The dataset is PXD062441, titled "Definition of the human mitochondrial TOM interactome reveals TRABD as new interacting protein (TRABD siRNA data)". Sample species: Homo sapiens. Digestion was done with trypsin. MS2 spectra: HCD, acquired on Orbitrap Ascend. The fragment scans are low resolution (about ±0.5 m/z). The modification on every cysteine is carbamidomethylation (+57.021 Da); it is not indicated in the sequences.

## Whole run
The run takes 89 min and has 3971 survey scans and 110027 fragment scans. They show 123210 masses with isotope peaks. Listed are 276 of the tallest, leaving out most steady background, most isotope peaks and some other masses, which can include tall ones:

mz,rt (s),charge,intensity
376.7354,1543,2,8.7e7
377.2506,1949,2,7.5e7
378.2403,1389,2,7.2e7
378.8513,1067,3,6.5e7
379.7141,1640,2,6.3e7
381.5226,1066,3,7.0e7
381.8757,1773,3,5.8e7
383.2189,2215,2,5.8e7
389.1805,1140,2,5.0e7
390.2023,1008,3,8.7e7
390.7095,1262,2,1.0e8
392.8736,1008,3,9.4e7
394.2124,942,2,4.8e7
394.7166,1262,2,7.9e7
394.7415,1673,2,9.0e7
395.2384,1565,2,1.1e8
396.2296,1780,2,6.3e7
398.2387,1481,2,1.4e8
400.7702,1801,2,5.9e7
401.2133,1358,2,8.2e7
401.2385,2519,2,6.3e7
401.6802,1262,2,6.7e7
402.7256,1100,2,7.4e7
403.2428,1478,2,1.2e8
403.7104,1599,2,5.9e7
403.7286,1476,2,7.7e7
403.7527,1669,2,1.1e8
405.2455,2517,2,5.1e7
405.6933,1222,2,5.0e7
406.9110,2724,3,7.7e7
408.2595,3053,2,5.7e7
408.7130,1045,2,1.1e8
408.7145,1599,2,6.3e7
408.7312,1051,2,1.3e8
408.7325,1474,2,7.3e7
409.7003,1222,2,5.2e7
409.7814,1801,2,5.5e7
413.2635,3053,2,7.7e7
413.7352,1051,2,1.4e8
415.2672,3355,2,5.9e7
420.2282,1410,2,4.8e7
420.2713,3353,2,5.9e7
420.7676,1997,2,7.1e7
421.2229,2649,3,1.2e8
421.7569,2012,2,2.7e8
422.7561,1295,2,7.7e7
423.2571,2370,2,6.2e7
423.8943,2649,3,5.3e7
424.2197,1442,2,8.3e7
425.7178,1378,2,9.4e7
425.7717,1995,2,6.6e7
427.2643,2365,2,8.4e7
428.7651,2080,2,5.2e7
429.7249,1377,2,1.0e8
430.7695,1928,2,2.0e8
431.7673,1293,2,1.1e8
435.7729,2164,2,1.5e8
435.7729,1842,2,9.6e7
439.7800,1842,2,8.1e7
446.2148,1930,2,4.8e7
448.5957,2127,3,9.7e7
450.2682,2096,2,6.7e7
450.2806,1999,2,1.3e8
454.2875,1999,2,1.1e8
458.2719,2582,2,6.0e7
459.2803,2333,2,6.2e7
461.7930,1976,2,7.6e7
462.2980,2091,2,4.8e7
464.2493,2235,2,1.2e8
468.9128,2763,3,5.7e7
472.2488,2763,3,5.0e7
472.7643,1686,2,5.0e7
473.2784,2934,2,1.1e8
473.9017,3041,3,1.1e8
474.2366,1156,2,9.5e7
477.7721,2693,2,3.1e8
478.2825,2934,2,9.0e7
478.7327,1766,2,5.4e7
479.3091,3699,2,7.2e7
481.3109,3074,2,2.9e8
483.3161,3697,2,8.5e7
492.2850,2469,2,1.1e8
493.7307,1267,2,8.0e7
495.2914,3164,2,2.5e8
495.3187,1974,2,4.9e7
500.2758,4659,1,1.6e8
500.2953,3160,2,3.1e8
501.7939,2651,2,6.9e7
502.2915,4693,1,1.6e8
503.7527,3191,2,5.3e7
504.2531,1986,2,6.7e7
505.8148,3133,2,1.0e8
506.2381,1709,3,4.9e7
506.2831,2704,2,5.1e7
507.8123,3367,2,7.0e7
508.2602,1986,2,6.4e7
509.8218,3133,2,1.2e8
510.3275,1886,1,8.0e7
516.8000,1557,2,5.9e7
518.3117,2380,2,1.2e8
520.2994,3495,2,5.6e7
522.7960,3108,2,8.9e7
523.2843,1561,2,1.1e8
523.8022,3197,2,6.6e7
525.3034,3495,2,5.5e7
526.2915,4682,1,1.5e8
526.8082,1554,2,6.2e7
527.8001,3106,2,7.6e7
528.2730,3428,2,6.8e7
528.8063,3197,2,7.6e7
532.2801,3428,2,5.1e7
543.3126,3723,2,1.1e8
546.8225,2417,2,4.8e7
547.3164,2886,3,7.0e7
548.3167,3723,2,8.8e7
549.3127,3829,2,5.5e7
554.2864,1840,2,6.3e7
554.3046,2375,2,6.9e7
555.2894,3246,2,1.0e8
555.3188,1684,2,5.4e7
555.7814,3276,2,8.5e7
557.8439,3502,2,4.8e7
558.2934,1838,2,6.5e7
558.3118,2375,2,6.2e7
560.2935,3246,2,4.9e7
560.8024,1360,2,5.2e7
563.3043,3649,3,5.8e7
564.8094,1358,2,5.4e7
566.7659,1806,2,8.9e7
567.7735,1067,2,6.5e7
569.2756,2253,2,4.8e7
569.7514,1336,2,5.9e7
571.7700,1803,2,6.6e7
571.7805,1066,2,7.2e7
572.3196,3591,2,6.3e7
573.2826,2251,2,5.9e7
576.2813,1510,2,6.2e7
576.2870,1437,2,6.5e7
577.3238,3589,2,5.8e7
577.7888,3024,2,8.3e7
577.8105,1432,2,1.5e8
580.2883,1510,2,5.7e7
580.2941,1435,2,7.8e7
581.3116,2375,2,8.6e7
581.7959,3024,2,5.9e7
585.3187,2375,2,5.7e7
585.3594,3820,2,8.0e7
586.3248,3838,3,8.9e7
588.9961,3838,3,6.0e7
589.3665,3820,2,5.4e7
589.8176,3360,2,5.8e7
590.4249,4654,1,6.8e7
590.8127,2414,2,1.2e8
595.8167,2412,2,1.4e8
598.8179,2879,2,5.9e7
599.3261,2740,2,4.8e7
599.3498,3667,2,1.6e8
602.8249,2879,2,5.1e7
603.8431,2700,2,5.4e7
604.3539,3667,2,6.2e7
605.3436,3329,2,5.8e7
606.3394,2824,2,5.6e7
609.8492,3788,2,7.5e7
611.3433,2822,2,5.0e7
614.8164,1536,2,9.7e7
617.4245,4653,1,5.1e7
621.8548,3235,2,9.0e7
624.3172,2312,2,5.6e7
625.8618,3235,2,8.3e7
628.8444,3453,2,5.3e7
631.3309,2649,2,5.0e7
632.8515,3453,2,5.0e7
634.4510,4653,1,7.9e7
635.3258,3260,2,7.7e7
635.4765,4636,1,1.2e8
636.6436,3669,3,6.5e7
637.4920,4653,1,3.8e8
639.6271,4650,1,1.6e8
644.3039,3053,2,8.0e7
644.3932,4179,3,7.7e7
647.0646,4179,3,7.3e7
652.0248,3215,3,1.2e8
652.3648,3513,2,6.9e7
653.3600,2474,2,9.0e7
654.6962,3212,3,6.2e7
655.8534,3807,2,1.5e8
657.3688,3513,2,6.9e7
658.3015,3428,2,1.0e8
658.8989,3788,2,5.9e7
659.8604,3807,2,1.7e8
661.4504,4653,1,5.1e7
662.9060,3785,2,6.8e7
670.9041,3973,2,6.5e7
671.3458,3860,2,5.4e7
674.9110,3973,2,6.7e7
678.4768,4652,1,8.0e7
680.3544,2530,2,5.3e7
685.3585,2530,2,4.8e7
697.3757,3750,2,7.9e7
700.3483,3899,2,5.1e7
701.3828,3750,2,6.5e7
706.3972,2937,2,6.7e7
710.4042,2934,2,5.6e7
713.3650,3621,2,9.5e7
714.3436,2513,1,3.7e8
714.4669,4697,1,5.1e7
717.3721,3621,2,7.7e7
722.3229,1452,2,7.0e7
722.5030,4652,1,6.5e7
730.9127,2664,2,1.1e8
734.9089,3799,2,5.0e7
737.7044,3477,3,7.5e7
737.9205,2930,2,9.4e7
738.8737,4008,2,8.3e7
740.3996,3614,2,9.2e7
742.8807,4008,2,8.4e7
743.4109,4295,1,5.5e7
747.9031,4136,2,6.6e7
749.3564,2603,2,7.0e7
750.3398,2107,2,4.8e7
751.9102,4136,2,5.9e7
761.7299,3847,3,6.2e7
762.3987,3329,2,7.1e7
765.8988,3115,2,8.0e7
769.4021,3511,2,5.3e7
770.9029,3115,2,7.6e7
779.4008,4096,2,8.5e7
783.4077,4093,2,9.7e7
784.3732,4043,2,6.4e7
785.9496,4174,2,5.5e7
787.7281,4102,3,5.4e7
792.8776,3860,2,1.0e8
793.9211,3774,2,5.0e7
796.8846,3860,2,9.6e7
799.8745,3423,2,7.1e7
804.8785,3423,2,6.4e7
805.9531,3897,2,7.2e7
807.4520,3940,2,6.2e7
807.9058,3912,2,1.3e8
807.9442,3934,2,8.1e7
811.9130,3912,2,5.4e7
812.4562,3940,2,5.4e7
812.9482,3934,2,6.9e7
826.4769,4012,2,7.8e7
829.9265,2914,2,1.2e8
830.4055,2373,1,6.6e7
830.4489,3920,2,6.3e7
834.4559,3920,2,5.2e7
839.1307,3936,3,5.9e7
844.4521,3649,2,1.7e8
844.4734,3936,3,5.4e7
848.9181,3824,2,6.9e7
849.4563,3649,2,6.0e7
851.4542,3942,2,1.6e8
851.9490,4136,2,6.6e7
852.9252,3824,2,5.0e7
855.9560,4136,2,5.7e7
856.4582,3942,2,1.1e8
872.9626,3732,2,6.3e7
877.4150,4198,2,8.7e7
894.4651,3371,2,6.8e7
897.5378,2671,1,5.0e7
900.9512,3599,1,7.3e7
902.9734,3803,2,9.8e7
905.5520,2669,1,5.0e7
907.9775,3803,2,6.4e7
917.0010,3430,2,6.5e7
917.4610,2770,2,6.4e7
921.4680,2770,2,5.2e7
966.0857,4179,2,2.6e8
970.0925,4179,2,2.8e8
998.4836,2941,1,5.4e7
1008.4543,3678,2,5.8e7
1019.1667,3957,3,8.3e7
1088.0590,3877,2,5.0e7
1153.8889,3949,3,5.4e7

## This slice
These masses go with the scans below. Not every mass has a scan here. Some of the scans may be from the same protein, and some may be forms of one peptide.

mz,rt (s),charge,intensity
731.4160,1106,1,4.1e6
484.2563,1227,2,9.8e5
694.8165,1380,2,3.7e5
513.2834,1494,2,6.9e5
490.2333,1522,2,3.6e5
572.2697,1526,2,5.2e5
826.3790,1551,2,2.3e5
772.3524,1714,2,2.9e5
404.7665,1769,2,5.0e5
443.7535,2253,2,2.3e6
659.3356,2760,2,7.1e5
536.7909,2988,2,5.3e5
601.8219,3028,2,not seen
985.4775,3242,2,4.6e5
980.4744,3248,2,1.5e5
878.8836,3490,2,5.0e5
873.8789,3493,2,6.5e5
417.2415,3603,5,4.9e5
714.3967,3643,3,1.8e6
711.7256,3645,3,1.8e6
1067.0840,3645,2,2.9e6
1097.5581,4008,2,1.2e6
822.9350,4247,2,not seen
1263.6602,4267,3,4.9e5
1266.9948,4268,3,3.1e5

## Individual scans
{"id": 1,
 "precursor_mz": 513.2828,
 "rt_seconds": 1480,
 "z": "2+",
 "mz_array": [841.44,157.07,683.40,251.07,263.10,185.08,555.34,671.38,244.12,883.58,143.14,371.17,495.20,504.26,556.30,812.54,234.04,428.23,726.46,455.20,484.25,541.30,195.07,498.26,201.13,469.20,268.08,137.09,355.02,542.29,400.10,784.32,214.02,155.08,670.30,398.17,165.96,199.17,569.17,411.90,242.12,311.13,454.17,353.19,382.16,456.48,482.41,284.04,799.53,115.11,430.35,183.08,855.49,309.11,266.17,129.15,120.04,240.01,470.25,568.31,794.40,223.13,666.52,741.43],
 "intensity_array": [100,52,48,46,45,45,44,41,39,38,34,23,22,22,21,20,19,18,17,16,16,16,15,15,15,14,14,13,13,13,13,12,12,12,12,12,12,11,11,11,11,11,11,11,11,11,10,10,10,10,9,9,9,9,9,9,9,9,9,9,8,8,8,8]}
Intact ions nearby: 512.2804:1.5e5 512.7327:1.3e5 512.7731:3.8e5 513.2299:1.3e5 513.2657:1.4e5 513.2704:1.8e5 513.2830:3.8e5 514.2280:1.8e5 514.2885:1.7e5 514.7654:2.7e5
Interpreted peaks:
185.08,y1 +R(+10.01)
284.04,y2 +V
371.17,y3 +S
484.25,y4 +I
555.34,y5 +A
683.40,y6 +Q
812.54,y7 +E
883.58,y8 +A
143.14,b2 +AA
214.02,b3 +A
841.44,b9
266.17,y2-H2O
353.19,y3-H2O
454.17,b5-NH3
115.11,a2
504.26,parent-H2O 2+
556.30,y5 M+1
Suggested sequence: AAAEQAISVR(+10.01), probability 99%

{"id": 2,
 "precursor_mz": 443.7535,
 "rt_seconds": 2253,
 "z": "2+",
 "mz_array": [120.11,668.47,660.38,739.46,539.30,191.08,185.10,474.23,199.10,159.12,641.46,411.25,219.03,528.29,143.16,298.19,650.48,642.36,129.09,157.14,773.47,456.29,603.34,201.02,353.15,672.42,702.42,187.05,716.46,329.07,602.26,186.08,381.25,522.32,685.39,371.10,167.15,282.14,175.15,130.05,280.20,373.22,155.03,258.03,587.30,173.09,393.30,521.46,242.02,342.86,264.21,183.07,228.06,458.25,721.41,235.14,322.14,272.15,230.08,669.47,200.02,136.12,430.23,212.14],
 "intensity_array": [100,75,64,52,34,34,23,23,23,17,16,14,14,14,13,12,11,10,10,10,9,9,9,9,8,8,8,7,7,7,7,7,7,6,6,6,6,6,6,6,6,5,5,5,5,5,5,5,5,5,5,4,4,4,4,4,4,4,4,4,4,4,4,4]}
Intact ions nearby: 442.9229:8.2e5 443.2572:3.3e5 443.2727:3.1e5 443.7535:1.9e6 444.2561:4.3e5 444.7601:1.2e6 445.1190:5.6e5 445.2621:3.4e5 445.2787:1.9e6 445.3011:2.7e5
Interpreted peaks:
185.10,y1 +R(+10.01)
298.19,y2 +I
411.25,y3 +L
539.30,y4 +Q
668.47,y5 +E
739.46,y6 +A
219.03,b2 +FA
702.42,b6
167.15,y1-H2O
280.20,y2-H2O
393.30,y3-H2O
522.32,y4-NH3
721.41,y6-H2O
201.02,b2-H2O
458.25,b4-H2O
685.39,b6-NH3
191.08,a2
669.47,y5 M+1
Suggested sequence: FAEQLIR(+10.01), probability 99%

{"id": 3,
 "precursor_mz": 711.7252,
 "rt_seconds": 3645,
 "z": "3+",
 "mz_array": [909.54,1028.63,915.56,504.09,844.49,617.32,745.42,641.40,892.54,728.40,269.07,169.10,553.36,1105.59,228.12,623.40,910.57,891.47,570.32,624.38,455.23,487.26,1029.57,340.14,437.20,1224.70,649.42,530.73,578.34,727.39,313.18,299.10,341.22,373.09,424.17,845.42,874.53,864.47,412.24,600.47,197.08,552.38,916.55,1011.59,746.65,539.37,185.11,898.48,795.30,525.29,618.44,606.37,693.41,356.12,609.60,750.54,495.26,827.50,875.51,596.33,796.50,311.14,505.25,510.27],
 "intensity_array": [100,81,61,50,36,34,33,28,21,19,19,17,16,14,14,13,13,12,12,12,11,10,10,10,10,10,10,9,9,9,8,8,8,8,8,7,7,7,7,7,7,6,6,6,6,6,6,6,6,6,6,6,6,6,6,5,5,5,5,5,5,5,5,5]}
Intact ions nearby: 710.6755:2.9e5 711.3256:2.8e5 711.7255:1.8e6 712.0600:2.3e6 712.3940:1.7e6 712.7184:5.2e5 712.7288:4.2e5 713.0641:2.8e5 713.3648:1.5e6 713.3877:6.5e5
Interpreted peaks:
617.32,y5
745.42,y6 +Q
844.49,y7 +V
915.56,y8 +A
1028.63,y9 +L
1224.70,y11 +PV
228.12,b3 +LGG
570.32,b6 +LTQ
641.40,b7 +A
909.54,b10 +PGN
455.23,b10 2+
504.09,b11 2+ +P
1105.59,b12 +V
487.26,y4-NH3
727.39,y6-H2O
728.40,y6-NH3
827.50,y7-NH3
898.48,y8-NH3
1011.59,y9-NH3
552.38,b6-H2O
623.40,b7-H2O
891.47,b10-H2O
553.36,b12 2+ or b6-NH3
618.44,y5 M+1
845.42,y7 M+1
910.57,b10 M+1
916.55,y8 M+1
1029.57,y9 M+1
Suggested sequence: LGGLTQAPGNPVLAVQINQDK, probability 99%

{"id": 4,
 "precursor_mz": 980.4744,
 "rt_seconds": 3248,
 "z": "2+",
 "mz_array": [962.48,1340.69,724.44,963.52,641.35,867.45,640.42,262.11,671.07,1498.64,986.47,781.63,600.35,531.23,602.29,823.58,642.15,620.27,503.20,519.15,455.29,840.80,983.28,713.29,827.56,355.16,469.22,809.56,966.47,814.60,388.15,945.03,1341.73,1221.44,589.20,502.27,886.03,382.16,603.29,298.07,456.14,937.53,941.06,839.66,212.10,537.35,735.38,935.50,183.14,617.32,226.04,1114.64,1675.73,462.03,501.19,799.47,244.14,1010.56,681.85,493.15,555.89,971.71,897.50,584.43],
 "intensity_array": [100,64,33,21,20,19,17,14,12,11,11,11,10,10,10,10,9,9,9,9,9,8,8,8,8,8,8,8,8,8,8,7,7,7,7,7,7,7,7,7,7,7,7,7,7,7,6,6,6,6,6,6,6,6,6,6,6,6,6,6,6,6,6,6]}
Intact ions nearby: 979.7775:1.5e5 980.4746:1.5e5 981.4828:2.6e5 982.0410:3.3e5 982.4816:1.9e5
Interpreted peaks:
724.44,y6
823.58,y7 +V
986.47,y8 +Y
1114.64,y9 +Q
1340.69,y11 +PE
671.07,y11 2+
1498.64,y13 +GT
262.11,b2 +FN
462.03,b4 +VT
519.15,b5 +G
620.27,b6 +T
840.80,y15-H2O 2+
244.14,b2-H2O
501.19,b5-H2O
502.27,b5-NH3
602.29,b6-H2O
1341.73,y11 M+1
Suggested sequence: FNVTGTPEQYVPYSTTR, probability 99%

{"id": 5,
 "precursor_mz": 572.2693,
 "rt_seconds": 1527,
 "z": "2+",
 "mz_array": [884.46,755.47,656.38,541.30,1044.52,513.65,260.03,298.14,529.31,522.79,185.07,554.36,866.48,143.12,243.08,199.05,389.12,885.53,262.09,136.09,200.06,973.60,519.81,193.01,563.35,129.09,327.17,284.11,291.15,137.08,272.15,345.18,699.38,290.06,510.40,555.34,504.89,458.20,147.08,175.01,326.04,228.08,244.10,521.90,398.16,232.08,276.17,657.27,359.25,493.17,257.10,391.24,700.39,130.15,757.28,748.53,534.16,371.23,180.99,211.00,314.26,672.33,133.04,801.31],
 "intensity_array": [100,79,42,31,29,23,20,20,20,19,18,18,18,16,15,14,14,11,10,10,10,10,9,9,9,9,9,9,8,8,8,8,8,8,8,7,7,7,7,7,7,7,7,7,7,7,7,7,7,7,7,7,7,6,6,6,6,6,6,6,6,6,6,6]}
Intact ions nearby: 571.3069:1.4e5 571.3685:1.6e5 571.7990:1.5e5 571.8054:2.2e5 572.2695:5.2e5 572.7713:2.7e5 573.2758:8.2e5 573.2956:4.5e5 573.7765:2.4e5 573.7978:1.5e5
Interpreted peaks:
185.07,y1 +R(+10.01)
298.14,y2 +L
541.30,y4 +NE
656.38,y5 +D
755.47,y6 +V
884.46,y7 +E
1044.52,y8 +C
522.79,y8 2+
260.03,b2 +VC
389.12,b3 +E
866.48,y7-H2O
371.23,b3-H2O
699.38,b6-H2O
232.08,a2
563.35,parent-H2O 2+
657.27,y5 M+1
885.53,y7 M+1
Suggested sequence: VCEVDNELR(+10.01), probability 99%

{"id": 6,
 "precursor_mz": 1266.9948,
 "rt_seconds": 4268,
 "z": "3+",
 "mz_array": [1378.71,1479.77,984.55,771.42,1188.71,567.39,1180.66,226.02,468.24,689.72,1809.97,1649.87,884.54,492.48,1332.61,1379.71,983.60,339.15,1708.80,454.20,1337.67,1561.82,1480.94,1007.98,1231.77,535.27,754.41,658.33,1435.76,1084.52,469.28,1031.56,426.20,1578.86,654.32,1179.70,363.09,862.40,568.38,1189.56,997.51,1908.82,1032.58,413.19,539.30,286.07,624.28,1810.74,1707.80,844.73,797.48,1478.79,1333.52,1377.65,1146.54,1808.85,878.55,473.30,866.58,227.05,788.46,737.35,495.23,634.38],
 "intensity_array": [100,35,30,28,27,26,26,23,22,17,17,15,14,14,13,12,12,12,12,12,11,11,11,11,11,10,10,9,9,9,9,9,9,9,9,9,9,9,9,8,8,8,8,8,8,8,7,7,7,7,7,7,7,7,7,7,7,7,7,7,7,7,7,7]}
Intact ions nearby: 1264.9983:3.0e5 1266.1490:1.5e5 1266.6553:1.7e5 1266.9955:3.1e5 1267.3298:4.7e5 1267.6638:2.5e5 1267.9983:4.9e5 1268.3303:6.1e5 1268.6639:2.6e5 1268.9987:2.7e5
Interpreted peaks:
286.07,y2 +TR(+10.01)
788.46,y7
984.55,y9 +PV
1180.66,y11 +PV
1378.71,y13 +PT
1479.77,y14 +T
1578.86,y15 +V
1649.87,y16 +A
1231.77,y24 2+
473.30,b5
658.33,b7 +GQ
771.42,b8 +I
1337.67,b14
884.54,b18 2+
1561.82,y15-NH3
754.41,b8-NH3
1007.98,y20-NH3 2+ or y20-H2O 2+
1379.71,y13 M+1
1480.94,y14 M+1
Suggested sequence: AMQAAGQIPATALLPTMTPDGLAVTPTPVPVVGSQMTR(+10.01), probability 90%

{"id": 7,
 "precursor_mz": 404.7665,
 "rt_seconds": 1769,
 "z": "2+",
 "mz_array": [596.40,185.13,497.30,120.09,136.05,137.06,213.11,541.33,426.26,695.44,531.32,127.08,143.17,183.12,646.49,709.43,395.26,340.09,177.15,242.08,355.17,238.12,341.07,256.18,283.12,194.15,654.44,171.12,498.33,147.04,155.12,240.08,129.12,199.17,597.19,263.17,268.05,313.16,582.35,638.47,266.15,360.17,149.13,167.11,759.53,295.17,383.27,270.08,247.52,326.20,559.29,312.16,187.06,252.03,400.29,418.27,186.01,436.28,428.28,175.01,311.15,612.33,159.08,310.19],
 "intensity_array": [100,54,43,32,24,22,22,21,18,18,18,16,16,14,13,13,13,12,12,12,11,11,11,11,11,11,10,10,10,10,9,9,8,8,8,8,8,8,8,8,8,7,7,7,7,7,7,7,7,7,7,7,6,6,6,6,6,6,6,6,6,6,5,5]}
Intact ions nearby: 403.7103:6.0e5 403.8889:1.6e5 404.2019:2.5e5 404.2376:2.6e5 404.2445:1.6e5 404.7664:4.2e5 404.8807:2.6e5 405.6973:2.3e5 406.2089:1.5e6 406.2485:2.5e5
Interpreted peaks:
256.18,y2 +AR(+10.01)
355.17,y3 +V
426.26,y4 +A
497.30,y5 +A
596.40,y6 +V
695.44,y7 +V
213.11,b2 +IV
312.16,b3 +V
383.27,b4 +A
167.11,y1-H2O
238.12,y2-H2O
436.28,b5-H2O
185.13,y1 or a2
498.33,y5 M+1
Suggested sequence: IVVAAVAR(+10.01), probability 99%

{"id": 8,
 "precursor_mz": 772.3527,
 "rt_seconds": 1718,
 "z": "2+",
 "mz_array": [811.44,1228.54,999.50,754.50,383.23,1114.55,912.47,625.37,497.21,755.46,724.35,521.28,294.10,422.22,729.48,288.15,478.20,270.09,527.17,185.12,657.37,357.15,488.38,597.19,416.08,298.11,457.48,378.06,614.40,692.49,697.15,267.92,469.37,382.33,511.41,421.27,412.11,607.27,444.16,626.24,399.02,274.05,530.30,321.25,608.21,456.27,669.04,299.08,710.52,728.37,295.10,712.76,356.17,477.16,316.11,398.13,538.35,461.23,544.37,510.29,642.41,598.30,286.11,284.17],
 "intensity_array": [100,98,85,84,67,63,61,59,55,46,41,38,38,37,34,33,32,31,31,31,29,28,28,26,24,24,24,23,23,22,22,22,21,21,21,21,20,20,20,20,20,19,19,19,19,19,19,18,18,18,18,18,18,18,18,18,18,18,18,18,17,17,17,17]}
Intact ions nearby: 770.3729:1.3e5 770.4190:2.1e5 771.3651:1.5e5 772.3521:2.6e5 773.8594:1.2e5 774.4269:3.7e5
Interpreted peaks:
185.12,y1 +R(+10.01)
286.11,y2 +T
383.23,y3 +P
497.21,y4 +N
625.37,y5 +Q
724.35,y6 +V
811.44,y7 +S
912.47,y8 +T
999.50,y9 +S
1114.55,y10 +D
1228.54,y11 +N
316.11,b2 +EW
607.27,y5-H2O
298.11,b2-H2O
412.11,b3-H2O
527.17,b4-H2O
288.15,a2
626.24,y5 M+1
Suggested sequence: EWNDSTSVQNPTR(+10.01), probability 99%

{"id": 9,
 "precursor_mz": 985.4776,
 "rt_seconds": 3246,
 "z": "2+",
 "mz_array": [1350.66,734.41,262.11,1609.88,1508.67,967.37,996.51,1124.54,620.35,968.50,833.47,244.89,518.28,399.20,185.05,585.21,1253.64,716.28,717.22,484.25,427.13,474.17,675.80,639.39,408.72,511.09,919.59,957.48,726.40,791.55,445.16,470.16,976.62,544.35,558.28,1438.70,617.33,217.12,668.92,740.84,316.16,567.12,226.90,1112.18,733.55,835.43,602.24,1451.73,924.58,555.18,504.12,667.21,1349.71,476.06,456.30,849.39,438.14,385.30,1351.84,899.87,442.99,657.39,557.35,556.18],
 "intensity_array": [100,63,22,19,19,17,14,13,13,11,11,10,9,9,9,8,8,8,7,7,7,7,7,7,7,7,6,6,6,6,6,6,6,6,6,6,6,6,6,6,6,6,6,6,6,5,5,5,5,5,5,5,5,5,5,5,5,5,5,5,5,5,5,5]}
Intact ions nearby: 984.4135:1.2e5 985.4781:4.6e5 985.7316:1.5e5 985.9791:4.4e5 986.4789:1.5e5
Compared with scan 4, the neutral mass is about 10.01 Da heavier. Shared peaks include that scan's b2 and b6. Shifted by that mass: that scan's y6 to 734.41, y7 to 833.47, y8 to 996.51, y9 to 1124.54, y11 to 1350.66.
Interpreted peaks:
185.05,y1 +R(+10.01)
474.17,y4 +STT
734.41,y6 +PY
833.47,y7 +V
996.51,y8 +Y
1124.54,y9 +Q
1253.64,y10 +E
1350.66,y11 +P
675.80,y11 2+
1451.73,y12 +T
726.40,y12 2+
1508.67,y13 +G
1609.88,y14 +T
262.11,b2 +FN
620.35,b6
456.30,y4-H2O
716.28,y6-H2O
445.16,b4-NH3
602.24,b6-H2O
957.48,b9-NH3
976.62,parent-H2O 2+
1351.84,y11 M+1
Suggested sequence: FNVTGTPEQYVPYSTTR(+10.01), probability 99%

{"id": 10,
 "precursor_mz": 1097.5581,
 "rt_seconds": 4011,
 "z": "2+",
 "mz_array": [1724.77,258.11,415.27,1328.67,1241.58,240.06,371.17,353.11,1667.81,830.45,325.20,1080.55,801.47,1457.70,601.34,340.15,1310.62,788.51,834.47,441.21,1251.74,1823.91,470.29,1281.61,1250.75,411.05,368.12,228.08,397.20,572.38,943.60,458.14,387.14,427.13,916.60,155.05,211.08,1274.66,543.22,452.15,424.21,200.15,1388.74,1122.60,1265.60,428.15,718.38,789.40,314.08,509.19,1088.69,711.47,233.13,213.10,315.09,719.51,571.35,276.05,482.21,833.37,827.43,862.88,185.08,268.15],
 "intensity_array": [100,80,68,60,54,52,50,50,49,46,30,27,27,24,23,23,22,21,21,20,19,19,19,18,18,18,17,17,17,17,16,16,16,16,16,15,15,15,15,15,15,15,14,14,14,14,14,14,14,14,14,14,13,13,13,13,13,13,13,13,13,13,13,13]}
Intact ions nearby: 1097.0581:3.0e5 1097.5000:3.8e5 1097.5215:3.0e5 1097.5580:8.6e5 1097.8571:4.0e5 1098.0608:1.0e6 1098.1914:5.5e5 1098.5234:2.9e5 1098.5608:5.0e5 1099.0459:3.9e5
Interpreted peaks:
155.05,y1 +K(+8.01)
415.27,y3 +PY
601.34,y4 +W
801.47,y6 +SL
916.60,y7 +D
1241.58,y10 +PVE
1328.67,y11 +S
1457.70,y12 +E
1667.81,y14 +PL
834.47,y14 2+
1724.77,y15 +G
862.88,y15 2+
1823.91,y16 +V
258.11,b2 +EQ
371.17,b3 +I
470.29,b4 +V
397.20,y3-H2O
1310.62,y11-H2O
240.06,b2-H2O
353.11,b3-H2O
452.15,b4-H2O
509.19,b5-H2O
1088.69,parent-H2O 2+
Suggested sequence: EQIVGPLESPVEDSLWPYK(+8.01), probability 99%

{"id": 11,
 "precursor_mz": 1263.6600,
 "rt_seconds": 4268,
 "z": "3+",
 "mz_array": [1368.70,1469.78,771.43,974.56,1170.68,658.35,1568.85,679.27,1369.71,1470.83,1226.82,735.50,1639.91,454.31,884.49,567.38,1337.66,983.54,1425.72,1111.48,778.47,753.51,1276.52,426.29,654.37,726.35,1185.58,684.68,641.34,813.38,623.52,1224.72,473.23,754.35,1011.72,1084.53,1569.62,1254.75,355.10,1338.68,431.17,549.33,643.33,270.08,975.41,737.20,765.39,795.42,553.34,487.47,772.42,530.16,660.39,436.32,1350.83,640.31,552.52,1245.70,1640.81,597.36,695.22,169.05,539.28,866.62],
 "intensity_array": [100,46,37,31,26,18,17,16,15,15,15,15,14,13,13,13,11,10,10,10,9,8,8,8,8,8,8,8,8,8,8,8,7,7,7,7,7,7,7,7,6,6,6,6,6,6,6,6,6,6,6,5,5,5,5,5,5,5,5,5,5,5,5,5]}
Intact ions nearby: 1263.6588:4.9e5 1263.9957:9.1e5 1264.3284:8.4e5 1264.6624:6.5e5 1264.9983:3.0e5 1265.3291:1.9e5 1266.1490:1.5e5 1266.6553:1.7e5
Against scan 6, this peptide measures about 10.00 Da lighter. Recurring here: scan 6's b5, b7, b8, b14 and b18 2+. Moved by the same mass: that scan's y7 to 778.47, y9 to 974.56, y11 to 1170.68, y13 to 1368.70, y14 to 1469.78.
Interpreted peaks:
679.27,y6
778.47,y7 +V
974.56,y9 +PV
1170.68,y11 +PV
1368.70,y13 +PT
1469.78,y14 +T
735.50,y14 2+
1568.85,y15 +V
1639.91,y16 +A
1011.72,y20 2+
1226.82,y24 2+
1425.72,y28 2+
473.23,b5
530.16,b6 +G
658.35,b7 +Q
771.43,b8 +I
1111.48,b12
1224.72,b13 +L
1337.66,b14 +L
884.49,b18 2+
1254.75,y12-NH3
1350.83,y13-H2O
640.31,b7-H2O
641.34,b7-NH3
753.51,b8-H2O
772.42,b8 M+1
975.41,y9 M+1
1338.68,b14 M+1
1369.71,y13 M+1
1470.83,y14 M+1
1640.81,y16 M+1
Suggested sequence: AMQAAGQIPATALLPTMTPDGLAVTPTPVPVVGSQMTR, probability 90%

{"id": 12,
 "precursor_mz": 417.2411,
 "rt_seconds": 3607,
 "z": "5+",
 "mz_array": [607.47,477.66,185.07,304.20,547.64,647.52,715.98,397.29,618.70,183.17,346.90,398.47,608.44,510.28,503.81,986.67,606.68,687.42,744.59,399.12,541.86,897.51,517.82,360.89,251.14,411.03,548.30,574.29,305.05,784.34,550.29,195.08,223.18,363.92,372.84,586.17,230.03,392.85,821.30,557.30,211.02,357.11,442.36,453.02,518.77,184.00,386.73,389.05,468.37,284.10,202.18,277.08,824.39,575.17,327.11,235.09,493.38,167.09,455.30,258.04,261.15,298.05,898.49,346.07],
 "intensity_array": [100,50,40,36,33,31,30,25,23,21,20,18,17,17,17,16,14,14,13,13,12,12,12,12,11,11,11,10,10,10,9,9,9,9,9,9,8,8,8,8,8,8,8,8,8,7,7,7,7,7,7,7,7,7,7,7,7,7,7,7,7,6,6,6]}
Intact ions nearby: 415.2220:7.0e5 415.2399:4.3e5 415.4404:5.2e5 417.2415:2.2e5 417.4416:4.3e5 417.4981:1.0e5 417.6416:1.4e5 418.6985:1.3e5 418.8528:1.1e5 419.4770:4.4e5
Interpreted peaks:
185.07,y1 +R(+10.01)
284.10,y2 +V
397.29,y3 +L
510.28,y4 +L
607.47,y5 +P
304.20,y5 2+
744.59,y6 +H
372.84,y6 2+
986.67,y8 +EL
550.29,y9 2+ +I
647.52,y11 2+ +GH
715.98,y12 2+ +H
477.66,y12 3+
821.30,y14 2+ +PI
547.64,y14 3+
586.17,y15 3+ +D
327.11,b3 +VIN
442.36,b4 +D
167.09,y1-H2O
493.38,y4-NH3
195.08,b2-H2O
608.44,y5 M+1
Suggested sequence: VINDPIHGHIELHPLLVR(+10.01), probability 99%

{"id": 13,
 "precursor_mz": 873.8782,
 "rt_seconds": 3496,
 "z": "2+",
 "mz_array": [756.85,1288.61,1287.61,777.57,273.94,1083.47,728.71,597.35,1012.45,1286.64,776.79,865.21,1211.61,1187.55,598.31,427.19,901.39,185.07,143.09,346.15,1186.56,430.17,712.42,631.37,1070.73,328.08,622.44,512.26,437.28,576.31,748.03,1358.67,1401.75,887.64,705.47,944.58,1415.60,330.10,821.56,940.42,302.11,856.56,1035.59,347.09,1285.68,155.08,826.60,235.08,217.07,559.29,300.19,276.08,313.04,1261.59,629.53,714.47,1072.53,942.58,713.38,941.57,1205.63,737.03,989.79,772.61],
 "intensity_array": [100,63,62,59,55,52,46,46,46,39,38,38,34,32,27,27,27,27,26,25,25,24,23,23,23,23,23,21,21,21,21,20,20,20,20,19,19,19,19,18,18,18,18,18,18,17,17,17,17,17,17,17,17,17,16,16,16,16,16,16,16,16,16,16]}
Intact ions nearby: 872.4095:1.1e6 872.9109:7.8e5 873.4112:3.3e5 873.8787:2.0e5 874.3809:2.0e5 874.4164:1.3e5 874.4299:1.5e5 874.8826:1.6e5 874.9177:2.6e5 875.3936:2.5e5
Interpreted peaks:
576.31,y5
705.47,y6 +E
1012.45,y8 +FC
1083.47,y9 +A
1211.61,y10 +Q
1358.67,y11 +F
1415.60,y12 +G
756.85,y13 2+ +P
235.08,b2 +SF
330.10,y3-NH3
559.29,y5-NH3
217.07,b2-H2O
Suggested sequence: SFPGFQAFCETQGDR, probability 99%

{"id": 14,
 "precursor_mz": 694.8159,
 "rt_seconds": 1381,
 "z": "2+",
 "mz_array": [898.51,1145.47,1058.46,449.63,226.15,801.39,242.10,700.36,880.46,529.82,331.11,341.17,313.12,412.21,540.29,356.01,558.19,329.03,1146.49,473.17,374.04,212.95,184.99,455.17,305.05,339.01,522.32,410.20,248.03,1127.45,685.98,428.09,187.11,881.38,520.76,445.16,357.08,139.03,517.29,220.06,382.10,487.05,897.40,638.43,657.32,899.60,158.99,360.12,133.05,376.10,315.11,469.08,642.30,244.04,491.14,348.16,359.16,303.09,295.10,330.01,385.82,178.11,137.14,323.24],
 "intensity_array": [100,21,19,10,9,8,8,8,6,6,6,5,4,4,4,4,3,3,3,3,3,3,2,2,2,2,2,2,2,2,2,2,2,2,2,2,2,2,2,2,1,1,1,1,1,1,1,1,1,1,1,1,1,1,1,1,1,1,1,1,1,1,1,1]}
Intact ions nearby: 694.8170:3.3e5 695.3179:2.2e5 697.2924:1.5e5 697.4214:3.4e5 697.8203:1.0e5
Interpreted peaks:
184.99,y1 +R(+10.01)
242.10,y2 +G
341.17,y3 +V
412.21,y4 +A
540.29,y5 +Q
700.36,y6 +C
801.39,y7 +T
898.51,y8 +P
449.63,y8 2+
1058.46,y9 +C
529.82,y9 2+
1145.47,y10 +S
331.11,b4
522.32,y5-H2O
880.46,y8-H2O
226.15,b3-H2O
313.12,b4-H2O
473.17,b5-H2O
899.60,y8 M+1
1146.49,y10 M+1
Suggested sequence: GSVSCPTCQAVGR(+10.01), probability 99%

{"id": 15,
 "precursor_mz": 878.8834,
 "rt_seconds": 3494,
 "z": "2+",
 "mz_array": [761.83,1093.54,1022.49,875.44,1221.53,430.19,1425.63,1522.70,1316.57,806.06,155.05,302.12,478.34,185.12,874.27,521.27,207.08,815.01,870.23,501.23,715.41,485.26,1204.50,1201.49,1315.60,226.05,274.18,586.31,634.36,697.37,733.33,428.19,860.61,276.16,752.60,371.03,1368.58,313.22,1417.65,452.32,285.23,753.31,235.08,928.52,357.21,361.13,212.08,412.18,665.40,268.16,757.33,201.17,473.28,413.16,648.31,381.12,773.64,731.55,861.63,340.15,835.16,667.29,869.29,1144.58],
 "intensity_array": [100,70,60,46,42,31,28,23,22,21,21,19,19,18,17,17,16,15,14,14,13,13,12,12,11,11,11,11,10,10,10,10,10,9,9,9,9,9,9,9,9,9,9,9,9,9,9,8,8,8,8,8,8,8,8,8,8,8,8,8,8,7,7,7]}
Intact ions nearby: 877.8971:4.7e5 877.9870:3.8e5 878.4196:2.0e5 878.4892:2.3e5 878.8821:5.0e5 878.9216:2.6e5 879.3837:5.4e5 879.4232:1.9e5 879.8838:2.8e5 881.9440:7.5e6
Relative to scan 13, the neutral mass is about 10.01 Da heavier. The peaks in common include scan 13's b2. Shifted by that mass: that scan's y5 to 586.31, y6 to 715.41, y8 to 1022.49, y9 to 1093.54, y10 to 1221.53.
Interpreted peaks:
185.12,y1 +R(+10.01)
357.21,y3 +GD
485.26,y4 +Q
586.31,y5 +T
715.41,y6 +E
875.44,y7 +C
1022.49,y8 +F
1093.54,y9 +A
1221.53,y10 +Q
1368.58,y11 +F
1425.63,y12 +G
1522.70,y13 +P
761.83,y13 2+
235.08,b2 +SF
340.15,y3-NH3
697.37,y6-H2O
1204.50,y10-NH3
207.08,a2
361.13,a4
870.23,parent-H2O 2+
Suggested sequence: SFPGFQAFCETQGDR(+10.01), probability 99%

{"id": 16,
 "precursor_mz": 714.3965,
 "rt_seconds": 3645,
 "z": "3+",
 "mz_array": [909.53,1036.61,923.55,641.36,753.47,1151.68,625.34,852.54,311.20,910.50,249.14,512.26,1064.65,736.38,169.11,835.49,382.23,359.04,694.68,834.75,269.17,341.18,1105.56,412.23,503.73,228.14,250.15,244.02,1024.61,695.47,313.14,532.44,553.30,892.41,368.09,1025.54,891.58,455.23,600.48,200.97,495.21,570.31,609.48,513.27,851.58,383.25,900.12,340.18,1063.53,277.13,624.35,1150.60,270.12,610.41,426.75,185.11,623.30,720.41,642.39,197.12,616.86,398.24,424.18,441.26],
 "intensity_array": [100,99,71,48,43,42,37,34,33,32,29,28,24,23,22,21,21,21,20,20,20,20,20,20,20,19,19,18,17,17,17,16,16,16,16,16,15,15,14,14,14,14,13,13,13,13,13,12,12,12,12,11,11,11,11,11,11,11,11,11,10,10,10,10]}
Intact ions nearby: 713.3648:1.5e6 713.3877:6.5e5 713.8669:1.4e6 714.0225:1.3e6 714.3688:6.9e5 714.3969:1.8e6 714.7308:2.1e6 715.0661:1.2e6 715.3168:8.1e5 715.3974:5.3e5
Compared with scan 3, this peptide measures about 8.01 Da heavier. Recurring here: that scan's b3, b6, b7, b10, b10 2+, b11 2+ and b12. Moved by the same mass: that scan's y5 to 625.34, y6 to 753.47, y7 to 852.54, y8 to 923.55, y9 to 1036.61.
Interpreted peaks:
270.12,y2 +DK(+8.01)
398.24,y3 +Q
512.26,y4 +N
625.34,y5 +I
753.47,y6 +Q
852.54,y7 +V
426.75,y7 2+
923.55,y8 +A
1036.61,y9 +L
616.86,y11 2+ +PV
228.14,b3 +LGG
341.18,b4 +L
570.31,b6 +TQ
641.36,b7 +A
909.53,b10 +PGN
455.23,b10 2+
503.73,b11 2+ +P
1105.56,b12 +V
736.38,y6-NH3
835.49,y7-NH3
624.35,b7-NH3
720.41,b8-H2O
313.14,y5 2+ or a4
553.30,b12 2+ or b6-NH3
642.39,b7 M+1
910.50,b10 M+1
Suggested sequence: LGGLTQAPGNPVLAVQINQDK(+8.01), probability 99%

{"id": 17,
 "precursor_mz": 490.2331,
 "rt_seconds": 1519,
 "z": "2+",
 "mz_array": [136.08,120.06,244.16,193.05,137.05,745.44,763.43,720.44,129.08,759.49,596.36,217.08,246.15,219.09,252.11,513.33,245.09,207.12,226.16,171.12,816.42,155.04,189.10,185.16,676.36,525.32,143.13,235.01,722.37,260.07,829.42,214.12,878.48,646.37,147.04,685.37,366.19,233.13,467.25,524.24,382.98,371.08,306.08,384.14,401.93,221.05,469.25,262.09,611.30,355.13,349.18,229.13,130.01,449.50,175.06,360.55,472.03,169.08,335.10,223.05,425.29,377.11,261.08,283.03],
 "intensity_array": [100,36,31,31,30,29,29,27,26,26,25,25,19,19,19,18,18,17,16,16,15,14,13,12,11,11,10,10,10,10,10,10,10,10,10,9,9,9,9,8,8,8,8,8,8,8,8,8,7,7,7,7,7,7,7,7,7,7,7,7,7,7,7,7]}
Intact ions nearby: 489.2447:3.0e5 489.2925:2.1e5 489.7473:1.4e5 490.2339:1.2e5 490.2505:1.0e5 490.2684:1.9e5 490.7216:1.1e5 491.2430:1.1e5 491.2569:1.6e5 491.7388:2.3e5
Interpreted peaks:
155.04,y1 +K(+8.01)
252.11,y2 +P
366.19,y3 +N
513.33,y4 +F
676.36,y5 +Y
763.43,y6 +S
878.48,y7 +D
217.08,b2 +TD
467.25,b4 +SY
349.18,y3-NH3
189.10,a2
120.06,F immonium
136.08,Y immonium
Suggested sequence: TDSYFNPK(+8.01), probability 99%

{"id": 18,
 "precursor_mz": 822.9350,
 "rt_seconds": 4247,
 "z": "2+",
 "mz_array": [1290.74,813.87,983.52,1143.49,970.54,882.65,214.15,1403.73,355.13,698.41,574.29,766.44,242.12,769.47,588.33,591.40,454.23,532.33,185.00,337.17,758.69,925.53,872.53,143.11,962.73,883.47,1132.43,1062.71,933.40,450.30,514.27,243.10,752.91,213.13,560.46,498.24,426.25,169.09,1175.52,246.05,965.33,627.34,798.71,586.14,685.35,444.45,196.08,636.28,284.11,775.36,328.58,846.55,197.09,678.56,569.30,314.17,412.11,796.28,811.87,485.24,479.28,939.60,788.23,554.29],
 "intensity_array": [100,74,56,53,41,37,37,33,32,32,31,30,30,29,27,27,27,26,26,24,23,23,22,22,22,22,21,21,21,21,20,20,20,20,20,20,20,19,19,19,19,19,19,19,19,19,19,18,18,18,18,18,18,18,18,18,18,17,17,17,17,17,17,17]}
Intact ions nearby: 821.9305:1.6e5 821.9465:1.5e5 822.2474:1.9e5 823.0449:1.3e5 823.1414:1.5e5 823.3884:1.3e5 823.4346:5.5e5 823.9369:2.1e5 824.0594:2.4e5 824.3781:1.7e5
Interpreted peaks:
185.00,y1 +R(+10.01)
314.17,y2 +E
514.27,y4 +AE
627.34,y5 +L
698.41,y6 +A
769.47,y7 +A
882.65,y8 +L
983.52,y9 +T
1143.49,y10 +C
1290.74,y11 +F
1403.73,y12 +I
242.12,b2 +QL
355.13,b3 +I
426.25,y3-NH3
337.17,b3-H2O
485.24,b4-NH3
214.15,a2
813.87,parent-H2O 2+
883.47,y8 M+1
Suggested sequence: QLIFCTLAALAEER(+10.01), probability 99%

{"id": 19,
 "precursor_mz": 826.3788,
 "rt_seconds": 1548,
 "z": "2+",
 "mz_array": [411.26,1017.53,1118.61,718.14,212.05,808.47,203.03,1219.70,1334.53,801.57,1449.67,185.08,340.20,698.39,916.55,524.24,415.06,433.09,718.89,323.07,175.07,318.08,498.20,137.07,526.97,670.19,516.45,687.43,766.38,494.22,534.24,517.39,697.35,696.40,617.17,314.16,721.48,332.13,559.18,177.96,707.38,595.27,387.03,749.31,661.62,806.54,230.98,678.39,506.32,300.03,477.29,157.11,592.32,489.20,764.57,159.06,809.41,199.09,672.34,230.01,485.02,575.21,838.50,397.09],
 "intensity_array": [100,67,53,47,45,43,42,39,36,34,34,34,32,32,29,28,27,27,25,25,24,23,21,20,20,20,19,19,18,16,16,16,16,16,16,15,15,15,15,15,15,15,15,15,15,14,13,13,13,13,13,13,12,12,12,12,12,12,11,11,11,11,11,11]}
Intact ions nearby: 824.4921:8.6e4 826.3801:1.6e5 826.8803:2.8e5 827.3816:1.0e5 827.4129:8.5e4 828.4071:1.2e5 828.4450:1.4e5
Interpreted peaks:
212.05,y2 +GK(+8.01)
340.20,y3 +Q
411.26,y4 +A
524.24,y5 +I
687.43,y6 +Y
801.57,y7 +N
916.55,y8 +D
1017.53,y9 +T
1118.61,y10 +T
1219.70,y11 +T
1334.53,y12 +D
1449.67,y13 +D
203.03,b2 +TT
318.08,b3 +D
433.09,b4 +D
534.24,b5 +T
137.07,y1-H2O
185.08,b2-H2O
300.03,b3-H2O
415.06,b4-H2O
617.17,b6-H2O
175.07,a2
506.32,y5-H2O or a5
Suggested sequence: TTDDTTTDNYIAQGK(+8.01), probability 99%

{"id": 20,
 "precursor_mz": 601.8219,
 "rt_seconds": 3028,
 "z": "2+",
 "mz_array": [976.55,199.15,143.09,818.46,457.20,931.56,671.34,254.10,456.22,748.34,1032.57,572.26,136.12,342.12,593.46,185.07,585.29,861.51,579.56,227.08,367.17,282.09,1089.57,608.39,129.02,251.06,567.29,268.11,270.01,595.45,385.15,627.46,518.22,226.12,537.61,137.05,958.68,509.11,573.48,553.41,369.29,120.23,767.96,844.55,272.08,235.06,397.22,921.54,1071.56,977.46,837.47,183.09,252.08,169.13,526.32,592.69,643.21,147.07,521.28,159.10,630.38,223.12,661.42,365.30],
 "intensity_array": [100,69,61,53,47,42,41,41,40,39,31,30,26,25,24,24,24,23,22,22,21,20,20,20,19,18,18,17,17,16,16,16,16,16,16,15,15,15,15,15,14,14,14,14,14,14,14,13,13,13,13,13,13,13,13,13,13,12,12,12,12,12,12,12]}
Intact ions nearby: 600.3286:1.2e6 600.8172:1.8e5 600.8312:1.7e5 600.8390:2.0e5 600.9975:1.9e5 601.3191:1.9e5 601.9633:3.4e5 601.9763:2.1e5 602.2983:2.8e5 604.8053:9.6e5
Interpreted peaks:
270.01,y2 +DK(+8.01)
369.29,y3 +V
456.22,y4 +S
585.29,y5 +E
748.34,y6 +Y
861.51,y7 +L
976.55,y8 +D
1089.57,y9 +L
227.08,b2 +LL
342.12,b3 +D
567.29,y5-H2O
1071.56,y9-H2O
199.15,a2
592.69,parent-H2O 2+
136.12,Y immonium
977.46,y8 M+1
Suggested sequence: LLDLYESVDK(+8.01), probability 99%

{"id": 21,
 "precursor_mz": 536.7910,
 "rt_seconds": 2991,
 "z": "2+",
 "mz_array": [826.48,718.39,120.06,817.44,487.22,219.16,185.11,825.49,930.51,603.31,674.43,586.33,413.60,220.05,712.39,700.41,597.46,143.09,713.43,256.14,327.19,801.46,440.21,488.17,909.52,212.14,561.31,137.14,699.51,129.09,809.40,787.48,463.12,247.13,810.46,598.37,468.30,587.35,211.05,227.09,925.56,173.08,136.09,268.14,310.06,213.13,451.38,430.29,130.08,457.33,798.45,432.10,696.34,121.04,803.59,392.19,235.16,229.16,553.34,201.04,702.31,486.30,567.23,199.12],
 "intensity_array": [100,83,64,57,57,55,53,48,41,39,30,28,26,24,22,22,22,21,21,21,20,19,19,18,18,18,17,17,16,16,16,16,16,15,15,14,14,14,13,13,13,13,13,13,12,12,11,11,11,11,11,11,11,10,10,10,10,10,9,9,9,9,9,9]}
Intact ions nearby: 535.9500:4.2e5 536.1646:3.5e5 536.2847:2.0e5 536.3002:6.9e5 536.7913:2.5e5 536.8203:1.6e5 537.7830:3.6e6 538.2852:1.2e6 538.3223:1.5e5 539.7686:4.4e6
Interpreted peaks:
212.14,y2 +GK(+8.01)
327.19,y3 +D
440.21,y4 +L
603.31,y5 +Y
718.39,y6 +D
817.44,y7 +V
930.51,y8 +L
143.09,b2 +AA
256.14,b3 +L
137.14,y1-H2O
586.33,y5-NH3
136.09,Y immonium
587.35,y5-NH3 M+1
Suggested sequence: AALVDYLDGK(+8.01), probability 99%

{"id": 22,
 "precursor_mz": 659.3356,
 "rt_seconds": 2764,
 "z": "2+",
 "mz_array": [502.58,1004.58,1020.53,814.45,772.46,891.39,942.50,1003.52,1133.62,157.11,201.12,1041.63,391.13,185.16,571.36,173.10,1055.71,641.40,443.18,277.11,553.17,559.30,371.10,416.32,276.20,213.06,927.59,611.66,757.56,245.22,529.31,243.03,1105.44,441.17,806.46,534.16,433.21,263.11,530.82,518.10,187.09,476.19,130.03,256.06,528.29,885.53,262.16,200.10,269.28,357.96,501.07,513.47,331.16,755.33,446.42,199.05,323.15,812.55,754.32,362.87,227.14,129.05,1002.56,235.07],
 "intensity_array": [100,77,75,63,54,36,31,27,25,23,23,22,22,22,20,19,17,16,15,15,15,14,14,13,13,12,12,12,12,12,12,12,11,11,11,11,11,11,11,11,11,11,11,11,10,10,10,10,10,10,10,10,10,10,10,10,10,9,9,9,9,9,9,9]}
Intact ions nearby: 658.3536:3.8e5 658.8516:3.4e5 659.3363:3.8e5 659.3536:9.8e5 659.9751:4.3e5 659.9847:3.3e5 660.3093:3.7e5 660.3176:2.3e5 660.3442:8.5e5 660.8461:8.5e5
Interpreted peaks:
185.16,y1 +R(+10.01)
371.10,y3 +GE
571.36,y5 +SL
757.56,y7 +VS
814.45,y8 +G
927.59,y9 +L
1041.63,y10 +N
277.11,b2 +FE
391.13,b3 +N
1004.58,b10
1133.62,b11 +E
476.19,a4
806.46,a8
Suggested sequence: FENLGVSSLGER(+10.01), probability 99%

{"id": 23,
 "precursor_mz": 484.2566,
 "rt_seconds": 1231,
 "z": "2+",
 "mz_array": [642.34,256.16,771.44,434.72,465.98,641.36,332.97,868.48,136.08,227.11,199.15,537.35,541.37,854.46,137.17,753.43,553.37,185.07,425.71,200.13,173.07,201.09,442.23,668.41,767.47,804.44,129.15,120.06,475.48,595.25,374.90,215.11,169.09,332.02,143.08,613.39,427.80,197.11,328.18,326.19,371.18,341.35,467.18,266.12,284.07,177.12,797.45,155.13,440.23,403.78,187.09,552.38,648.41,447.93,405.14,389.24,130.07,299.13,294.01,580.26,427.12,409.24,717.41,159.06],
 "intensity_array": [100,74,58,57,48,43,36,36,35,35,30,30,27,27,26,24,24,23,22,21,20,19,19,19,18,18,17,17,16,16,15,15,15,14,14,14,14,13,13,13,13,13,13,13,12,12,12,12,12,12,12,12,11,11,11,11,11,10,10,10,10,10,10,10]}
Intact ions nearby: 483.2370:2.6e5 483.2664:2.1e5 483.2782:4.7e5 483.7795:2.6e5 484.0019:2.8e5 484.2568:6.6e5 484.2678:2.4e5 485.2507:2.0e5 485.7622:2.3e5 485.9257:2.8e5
Interpreted peaks:
185.07,y1 +R(+10.01)
256.16,y2 +A
371.18,y3 +D
442.23,y4 +A
541.37,y5 +V
642.34,y6 +T
771.44,y7 +E
868.48,y8 +P
434.72,y8 2+
197.11,b2 +VP
326.19,b3 +E
753.43,y7-H2O
409.24,b4-H2O
169.09,a2
475.48,parent-H2O 2+
Suggested sequence: VPETVADAR(+10.01), probability 99%

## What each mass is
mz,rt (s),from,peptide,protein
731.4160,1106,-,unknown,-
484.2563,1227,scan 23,VPETVADAR(+10.01),FDX1
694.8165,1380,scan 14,GSVSCPTCQAVGR(+10.01),ZNF512
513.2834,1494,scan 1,AAAEQAISVR(+10.01),EXOSC10
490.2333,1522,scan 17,TDSYFNPK(+8.01),TRMT1L
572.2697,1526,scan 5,VCEVDNELR(+10.01),SAMHD1
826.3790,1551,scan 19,TTDDTTTDNYIAQGK(+8.01),TRMT1L
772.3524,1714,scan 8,EWNDSTSVQNPTR(+10.01),SAMHD1
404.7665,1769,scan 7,IVVAAVAR(+10.01),TRMT1L
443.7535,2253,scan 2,FAEQLIR(+10.01),SAMHD1
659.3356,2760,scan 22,FENLGVSSLGER(+10.01),SAMHD1
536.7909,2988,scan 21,AALVDYLDGK(+8.01),SKIC3
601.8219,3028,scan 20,LLDLYESVDK(+8.01),SKIC3
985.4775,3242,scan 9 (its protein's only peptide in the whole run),FNVTGTPEQYVPYSTTR(+10.01),NDUFA12 (rests on one peptide)
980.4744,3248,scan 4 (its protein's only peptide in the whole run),FNVTGTPEQYVPYSTTR,NDUFA12 (rests on one peptide)
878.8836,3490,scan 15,SFPGFQAFCETQGDR(+10.01),EXOSC10
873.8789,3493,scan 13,SFPGFQAFCETQGDR,EXOSC10
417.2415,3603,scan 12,VINDPIHGHIELHPLLVR(+10.01),SAMHD1
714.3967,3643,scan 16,LGGLTQAPGNPVLAVQINQDK(+8.01),U2AF2
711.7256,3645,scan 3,LGGLTQAPGNPVLAVQINQDK,U2AF2
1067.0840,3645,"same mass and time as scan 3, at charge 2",LGGLTQAPGNPVLAVQINQDK,U2AF2
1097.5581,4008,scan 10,EQIVGPLESPVEDSLWPYK(+8.01),SAMHD1
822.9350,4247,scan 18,QLIFCTLAALAEER(+10.01),TRMT1L
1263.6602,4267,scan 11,AMQAAGQIPATALLPTMTPDGLAVTPTPVPVVGSQMTR,U2AF2
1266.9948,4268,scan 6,AMQAAGQIPATALLPTMTPDGLAVTPTPVPVVGSQMTR(+10.01),U2AF2

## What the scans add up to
- Scans 1, 13 and 15: 2 peptides of Exosome complex component 10 (EXOSC10, Q01780). These scans cover residues 65-79 and 759-768 of its 885 residues.
- Scans 2, 5, 8, 10, 12 and 22: 6 peptides of Deoxynucleoside triphosphate triphosphohydrolase SAMHD1 (SAMHD1, Q9Y3Z3). These scans cover residues 86-97, 117-134, 270-288, 340-348, 545-551 and 597-609 of its 626 residues.
- Scans 3, 6, 11 and 16: 2 peptides of Splicing factor U2AF 65 kDa subunit (U2AF2, P26368). These scans cover residues 109-146 and 175-195 of its 475 residues.
- Scans 7, 17, 18 and 19: 4 peptides of tRNA (guanine(27)-N(2))-dimethyltransferase (TRMT1L, Q7Z2T5). These scans cover residues 248-255, 261-274, 434-441 and 595-609 of its 733 residues.
- Scans 20 and 21: 2 peptides of Superkiller complex protein 3 (SKIC3, Q6PGP7). These scans cover residues 103-112 and 682-691 of its 1564 residues.